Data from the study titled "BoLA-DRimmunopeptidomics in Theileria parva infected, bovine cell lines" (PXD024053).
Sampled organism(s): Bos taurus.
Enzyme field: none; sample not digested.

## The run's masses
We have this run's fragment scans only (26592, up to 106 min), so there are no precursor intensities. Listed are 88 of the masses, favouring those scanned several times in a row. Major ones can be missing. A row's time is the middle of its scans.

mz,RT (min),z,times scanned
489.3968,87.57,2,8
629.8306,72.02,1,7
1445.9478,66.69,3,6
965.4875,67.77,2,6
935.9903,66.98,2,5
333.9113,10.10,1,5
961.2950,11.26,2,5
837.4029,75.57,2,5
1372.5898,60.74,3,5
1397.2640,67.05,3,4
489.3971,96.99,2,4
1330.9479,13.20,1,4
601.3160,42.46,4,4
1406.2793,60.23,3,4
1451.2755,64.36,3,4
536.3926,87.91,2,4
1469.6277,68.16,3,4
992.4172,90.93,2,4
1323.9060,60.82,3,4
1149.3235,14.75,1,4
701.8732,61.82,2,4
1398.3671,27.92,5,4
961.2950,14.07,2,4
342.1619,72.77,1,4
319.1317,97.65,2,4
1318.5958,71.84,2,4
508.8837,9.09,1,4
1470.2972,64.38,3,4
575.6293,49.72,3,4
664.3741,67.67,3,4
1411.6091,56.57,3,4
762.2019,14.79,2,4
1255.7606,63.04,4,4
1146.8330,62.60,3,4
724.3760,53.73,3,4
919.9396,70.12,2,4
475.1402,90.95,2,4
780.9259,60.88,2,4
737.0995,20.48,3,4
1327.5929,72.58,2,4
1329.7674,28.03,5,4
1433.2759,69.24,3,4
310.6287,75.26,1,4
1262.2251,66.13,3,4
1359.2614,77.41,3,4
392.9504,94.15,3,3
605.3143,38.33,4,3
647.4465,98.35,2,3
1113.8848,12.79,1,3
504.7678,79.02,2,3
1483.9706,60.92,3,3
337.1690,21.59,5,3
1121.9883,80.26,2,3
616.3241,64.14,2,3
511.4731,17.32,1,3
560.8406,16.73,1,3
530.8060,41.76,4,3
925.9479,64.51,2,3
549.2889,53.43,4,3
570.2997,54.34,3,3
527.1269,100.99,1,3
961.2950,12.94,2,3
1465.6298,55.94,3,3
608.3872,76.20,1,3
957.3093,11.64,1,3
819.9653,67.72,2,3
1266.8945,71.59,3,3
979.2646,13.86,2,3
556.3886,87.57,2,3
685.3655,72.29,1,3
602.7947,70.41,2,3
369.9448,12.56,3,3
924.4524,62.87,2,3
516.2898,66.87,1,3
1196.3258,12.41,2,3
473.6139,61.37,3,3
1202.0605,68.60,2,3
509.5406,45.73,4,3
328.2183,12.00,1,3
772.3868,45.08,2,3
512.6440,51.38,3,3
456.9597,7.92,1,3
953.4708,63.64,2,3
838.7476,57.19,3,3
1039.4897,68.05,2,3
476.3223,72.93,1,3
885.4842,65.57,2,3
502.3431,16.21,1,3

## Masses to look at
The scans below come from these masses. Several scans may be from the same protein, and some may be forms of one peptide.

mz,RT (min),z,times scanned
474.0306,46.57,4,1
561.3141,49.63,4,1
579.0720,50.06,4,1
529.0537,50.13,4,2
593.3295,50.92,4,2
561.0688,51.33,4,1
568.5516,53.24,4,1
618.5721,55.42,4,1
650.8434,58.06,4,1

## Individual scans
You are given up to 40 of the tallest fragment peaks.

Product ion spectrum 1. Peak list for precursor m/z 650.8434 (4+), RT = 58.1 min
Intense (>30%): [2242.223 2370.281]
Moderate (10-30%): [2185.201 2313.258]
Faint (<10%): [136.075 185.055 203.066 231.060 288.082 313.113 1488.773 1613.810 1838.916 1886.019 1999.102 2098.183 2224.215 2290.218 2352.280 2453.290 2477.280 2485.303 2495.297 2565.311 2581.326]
Candidate peptides: {"DDGAGSVLRIQPLRVQRDEAIYE": 0.99}
What each peak is: 136.075 immonium Y; 203.066 a2; 231.060 b2; 288.082 b3; 1488.773 y12; 1886.019 y15; 1999.102 y16; 2098.183 y17; 2185.201 y18; 2224.215 y19-H2O; 2242.223 y19; 2290.218 b21; 2313.258 y20; 2352.280 y21-H2O; 2370.281 y21; 2453.290 b22; 2485.303 y22

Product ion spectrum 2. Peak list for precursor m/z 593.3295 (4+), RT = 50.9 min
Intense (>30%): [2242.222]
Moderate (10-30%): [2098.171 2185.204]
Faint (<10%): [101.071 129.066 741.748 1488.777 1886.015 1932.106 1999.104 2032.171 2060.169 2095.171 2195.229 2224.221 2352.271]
Compared with scan 1, this peptide measures about 230.06 Da lighter. The peaks in common include that scan's y12, y15, y16, y17, y18 and y19. Shifted by that mass: scan 1's b21 to 2060.169 (b19 here).
Candidate peptides: {"GAGSVLRIQPLRVQRDEAIYE": 0.90}
What each peak is: 101.071 a2; 129.066 b2; 741.748 b20 3+; 1488.777 y12; 1886.015 y15; 1999.104 y16; 2032.171 a19; 2060.169 b19; 2098.171 y17; 2185.204 y18; 2224.221 y19-H2O; 2242.222 y19

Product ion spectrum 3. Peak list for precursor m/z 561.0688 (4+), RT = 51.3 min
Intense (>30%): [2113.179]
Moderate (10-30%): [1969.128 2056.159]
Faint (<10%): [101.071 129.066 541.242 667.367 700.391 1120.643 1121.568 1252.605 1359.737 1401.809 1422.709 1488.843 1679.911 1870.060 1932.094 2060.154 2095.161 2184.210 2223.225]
Compared with scan 2, this peptide measures about 129.04 Da lighter. Recurring here: scan 2's b2 and b19. Moved by the same mass: scan 2's y12 to 1359.737 (y11 here), y16 to 1870.060 (y15 here), y17 to 1969.128 (y16 here), y18 to 2056.159 (y17 here), y19 to 2113.179 (y18 here).
Candidate peptides: {"GAGSVLRIQPLRVQRDEAIY": 0.90}
What each peak is: 101.071 a2; 129.066 b2; 1359.737 y11; 1870.060 y15; 1969.128 y16; 2056.159 y17; 2060.154 b19; 2095.161 y18-H2O; 2113.179 y18; 2184.210 y19

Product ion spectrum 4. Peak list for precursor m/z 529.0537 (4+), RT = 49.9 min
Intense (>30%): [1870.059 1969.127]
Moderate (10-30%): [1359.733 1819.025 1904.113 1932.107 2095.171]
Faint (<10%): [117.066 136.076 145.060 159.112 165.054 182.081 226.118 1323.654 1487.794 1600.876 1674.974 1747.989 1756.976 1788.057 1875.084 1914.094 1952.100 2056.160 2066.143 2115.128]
Against scan 3, the neutral mass is about 128.06 Da lighter. Shared peaks include scan 3's y11, y15, y16 and y17. Moved by the same mass: scan 3's b19 to 1932.107 (b17 here).
Candidate peptides: {"GSVLRIQPLRVQRDEAIY": 0.99}
What each peak is: 117.066 a2; 136.076 immonium Y; 145.060 b2; 182.081 y1; 226.118 b3-H2O; 1359.733 y11; 1487.794 y12; 1600.876 y13; 1747.989 b15; 1756.976 y14; 1819.025 b16; 1870.059 y15; 1904.113 a17; 1914.094 b17-H2O; 1932.107 b17; 1952.100 y16-NH3; 1969.127 y16; 2056.160 y17

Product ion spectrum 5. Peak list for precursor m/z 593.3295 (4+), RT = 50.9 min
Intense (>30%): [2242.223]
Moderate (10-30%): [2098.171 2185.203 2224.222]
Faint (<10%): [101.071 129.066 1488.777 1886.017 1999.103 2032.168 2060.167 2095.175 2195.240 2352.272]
The same precursor as scan 2 and at about the same time. Recurring here: scan 2's b2, b19, y12, y15, y16, y17, y18 and y19.
Candidate peptides: {"GAGSVLRIQPLRVQRDEAIYE": 0.90}
What each peak is: 101.071 a2; 129.066 b2; 1488.777 y12; 1886.017 y15; 1999.103 y16; 2032.168 a19; 2060.167 b19; 2098.171 y17; 2185.203 y18; 2224.222 y19-H2O; 2242.223 y19

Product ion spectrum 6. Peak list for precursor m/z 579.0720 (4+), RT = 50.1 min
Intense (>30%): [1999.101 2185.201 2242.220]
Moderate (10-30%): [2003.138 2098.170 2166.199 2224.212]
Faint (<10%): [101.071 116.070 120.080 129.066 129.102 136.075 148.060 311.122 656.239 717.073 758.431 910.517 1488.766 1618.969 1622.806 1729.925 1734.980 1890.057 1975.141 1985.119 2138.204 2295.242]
Compared with scan 2, the neutral mass is about 57.03 Da lighter. Shared peaks include scan 2's y12, y16, y17, y18 and y19. Moved by the same mass: scan 2's b19 to 2003.138 (b18 here).
Candidate peptides: {"AGSVLRIQPLRVQRDEAIYE": 0.90}
What each peak is: 101.071 a2; 129.066 b2; 136.075 immonium Y; 148.060 y1; 311.122 y2; 1488.766 y12; 1729.925 y14; 1890.057 b17; 1975.141 a18; 1985.119 b18-H2O; 1999.101 y16; 2003.138 b18; 2098.170 y17; 2138.204 a19; 2166.199 b19; 2185.201 y18; 2224.212 y19-H2O; 2242.220 y19

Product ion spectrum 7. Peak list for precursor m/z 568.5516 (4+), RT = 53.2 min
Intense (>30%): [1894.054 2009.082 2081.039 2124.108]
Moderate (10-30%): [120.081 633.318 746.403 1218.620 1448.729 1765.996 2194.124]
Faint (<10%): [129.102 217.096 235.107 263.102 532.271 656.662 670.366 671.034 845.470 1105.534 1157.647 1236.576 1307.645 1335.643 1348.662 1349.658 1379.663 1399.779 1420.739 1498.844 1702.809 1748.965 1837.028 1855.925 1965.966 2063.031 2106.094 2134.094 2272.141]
Candidate peptides: {"FDDGAGSVLRIQPLRVQRDE": 0.90}
What each peak is: 120.081 immonium F; 235.107 a2; 263.102 b2; 670.366 b18 3+; 1748.965 y15-NH3; 1765.996 y15; 1837.028 y16; 1894.054 y17; 2009.082 b18; 2106.094 b19-H2O; 2124.108 b19

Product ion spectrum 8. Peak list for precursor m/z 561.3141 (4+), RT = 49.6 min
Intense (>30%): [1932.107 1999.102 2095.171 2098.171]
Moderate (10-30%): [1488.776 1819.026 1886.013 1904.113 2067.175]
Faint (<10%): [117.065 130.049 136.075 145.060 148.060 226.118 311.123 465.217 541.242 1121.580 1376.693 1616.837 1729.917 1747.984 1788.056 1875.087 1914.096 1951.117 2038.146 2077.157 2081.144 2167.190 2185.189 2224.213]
Against scan 6, the neutral mass is about 71.03 Da lighter. Recurring here: scan 6's y1, y2, y12, y14, y16, y17 and y18. Moved by the same mass: that scan's b17 to 1819.026 (b16 here), b18 to 1932.107 (b17 here), b19 to 2095.171 (b18 here).
Candidate peptides: {"GSVLRIQPLRVQRDEAIYE": 0.99}
What each peak is: 117.065 a2; 130.049 y1-H2O; 136.075 immonium Y; 145.060 b2; 148.060 y1; 226.118 b3-H2O; 311.123 y2; 1488.776 y12; 1616.837 y13; 1729.917 y14; 1747.984 b15; 1819.026 b16; 1886.013 y15; 1904.113 a17; 1914.096 b17-H2O; 1932.107 b17; 1999.102 y16; 2067.175 a18; 2077.157 b18-H2O; 2081.144 y17-NH3; 2095.171 b18; 2098.171 y17; 2167.190 y18-H2O; 2185.189 y18

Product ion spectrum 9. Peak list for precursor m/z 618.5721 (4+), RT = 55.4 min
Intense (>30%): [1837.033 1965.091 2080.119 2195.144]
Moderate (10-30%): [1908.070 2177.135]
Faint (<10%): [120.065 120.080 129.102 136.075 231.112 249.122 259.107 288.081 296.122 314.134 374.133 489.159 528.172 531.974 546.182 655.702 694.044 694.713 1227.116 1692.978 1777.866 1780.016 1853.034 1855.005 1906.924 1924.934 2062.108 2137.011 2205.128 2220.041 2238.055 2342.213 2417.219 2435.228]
Candidate peptides: {"EFDDGAGSVLRIQPLRVQRDEA": 0.90}
What each peak is: 120.080 immonium F; 249.122 a2; 259.107 b2-H2O; 288.081 int. DDG; 374.133 b3-H2O; 489.159 b4-H2O; 531.974 y13 3+; 546.182 b5-H2O; 655.702 y18 3+; 694.044 y19 3+; 1692.978 y14; 1780.016 y15; 1837.033 y16; 1908.070 y17; 1965.091 y18; 2062.108 y19-H2O; 2080.119 y19; 2177.135 y20-H2O; 2195.144 y20; 2342.213 y21
Looks chimeric with: NPTKDGDDAHEAKLIATFPDTLT (4+, m/z 618.31): 120.065 y1; 1777.866 b17; 1924.934 b18; 2137.011 b20; 2238.055 b21

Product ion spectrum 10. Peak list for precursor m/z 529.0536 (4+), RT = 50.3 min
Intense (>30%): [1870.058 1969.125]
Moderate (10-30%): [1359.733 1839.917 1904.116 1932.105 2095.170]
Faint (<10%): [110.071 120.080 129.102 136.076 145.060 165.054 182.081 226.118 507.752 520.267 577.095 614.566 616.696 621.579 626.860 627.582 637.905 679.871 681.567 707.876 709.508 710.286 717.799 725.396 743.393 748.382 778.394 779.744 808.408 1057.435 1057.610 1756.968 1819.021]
The same precursor as scan 4 and at about the same time. The peaks in common include scan 4's b2, b16, b17, y1, y11, y14, y15 and y16.
Candidate peptides: {"GSVLRIQPLRVQRDEAIY": 0.90}
What each peak is: 136.076 immonium Y; 145.060 b2; 182.081 y1; 226.118 b3-H2O; 1359.733 y11; 1756.968 y14; 1819.021 b16; 1870.058 y15; 1904.116 a17; 1932.105 b17; 1969.125 y16

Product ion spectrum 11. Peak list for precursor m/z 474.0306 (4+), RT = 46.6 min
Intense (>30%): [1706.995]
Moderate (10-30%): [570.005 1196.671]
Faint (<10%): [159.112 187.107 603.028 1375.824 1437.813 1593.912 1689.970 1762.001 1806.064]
Candidate peptides: {"SVLRIQPLRVQRDEAI": 0.90}
What each peak is: 159.112 a2; 187.107 b2; 1196.671 y10; 1437.813 y12; 1593.912 y13; 1689.970 y14-NH3; 1706.995 y14; 1762.001 b15; 1806.064 y15

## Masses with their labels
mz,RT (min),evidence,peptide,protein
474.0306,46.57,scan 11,SVLRIQPLRVQRDEAI,PTPRF
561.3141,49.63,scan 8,GSVLRIQPLRVQRDEAIYE,PTPRF
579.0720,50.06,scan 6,AGSVLRIQPLRVQRDEAIYE,PTPRF
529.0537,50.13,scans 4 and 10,GSVLRIQPLRVQRDEAIY,PTPRF
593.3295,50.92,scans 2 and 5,GAGSVLRIQPLRVQRDEAIYE,PTPRF
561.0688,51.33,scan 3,GAGSVLRIQPLRVQRDEAIY,PTPRF
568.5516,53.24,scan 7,FDDGAGSVLRIQPLRVQRDE,PTPRF
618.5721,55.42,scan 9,EFDDGAGSVLRIQPLRVQRDEA,PTPRF
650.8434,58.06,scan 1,DDGAGSVLRIQPLRVQRDEAIYE,PTPRF

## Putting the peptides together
- Scans 1, 2, 3, 4, 5, 6, 7, 8, 9, 10 and 11: 9 peptides of Receptor-type tyrosine-protein phosphatase F (PTPRF, A7MBJ4). These scans cover residues 82-106 of its 1898 residues.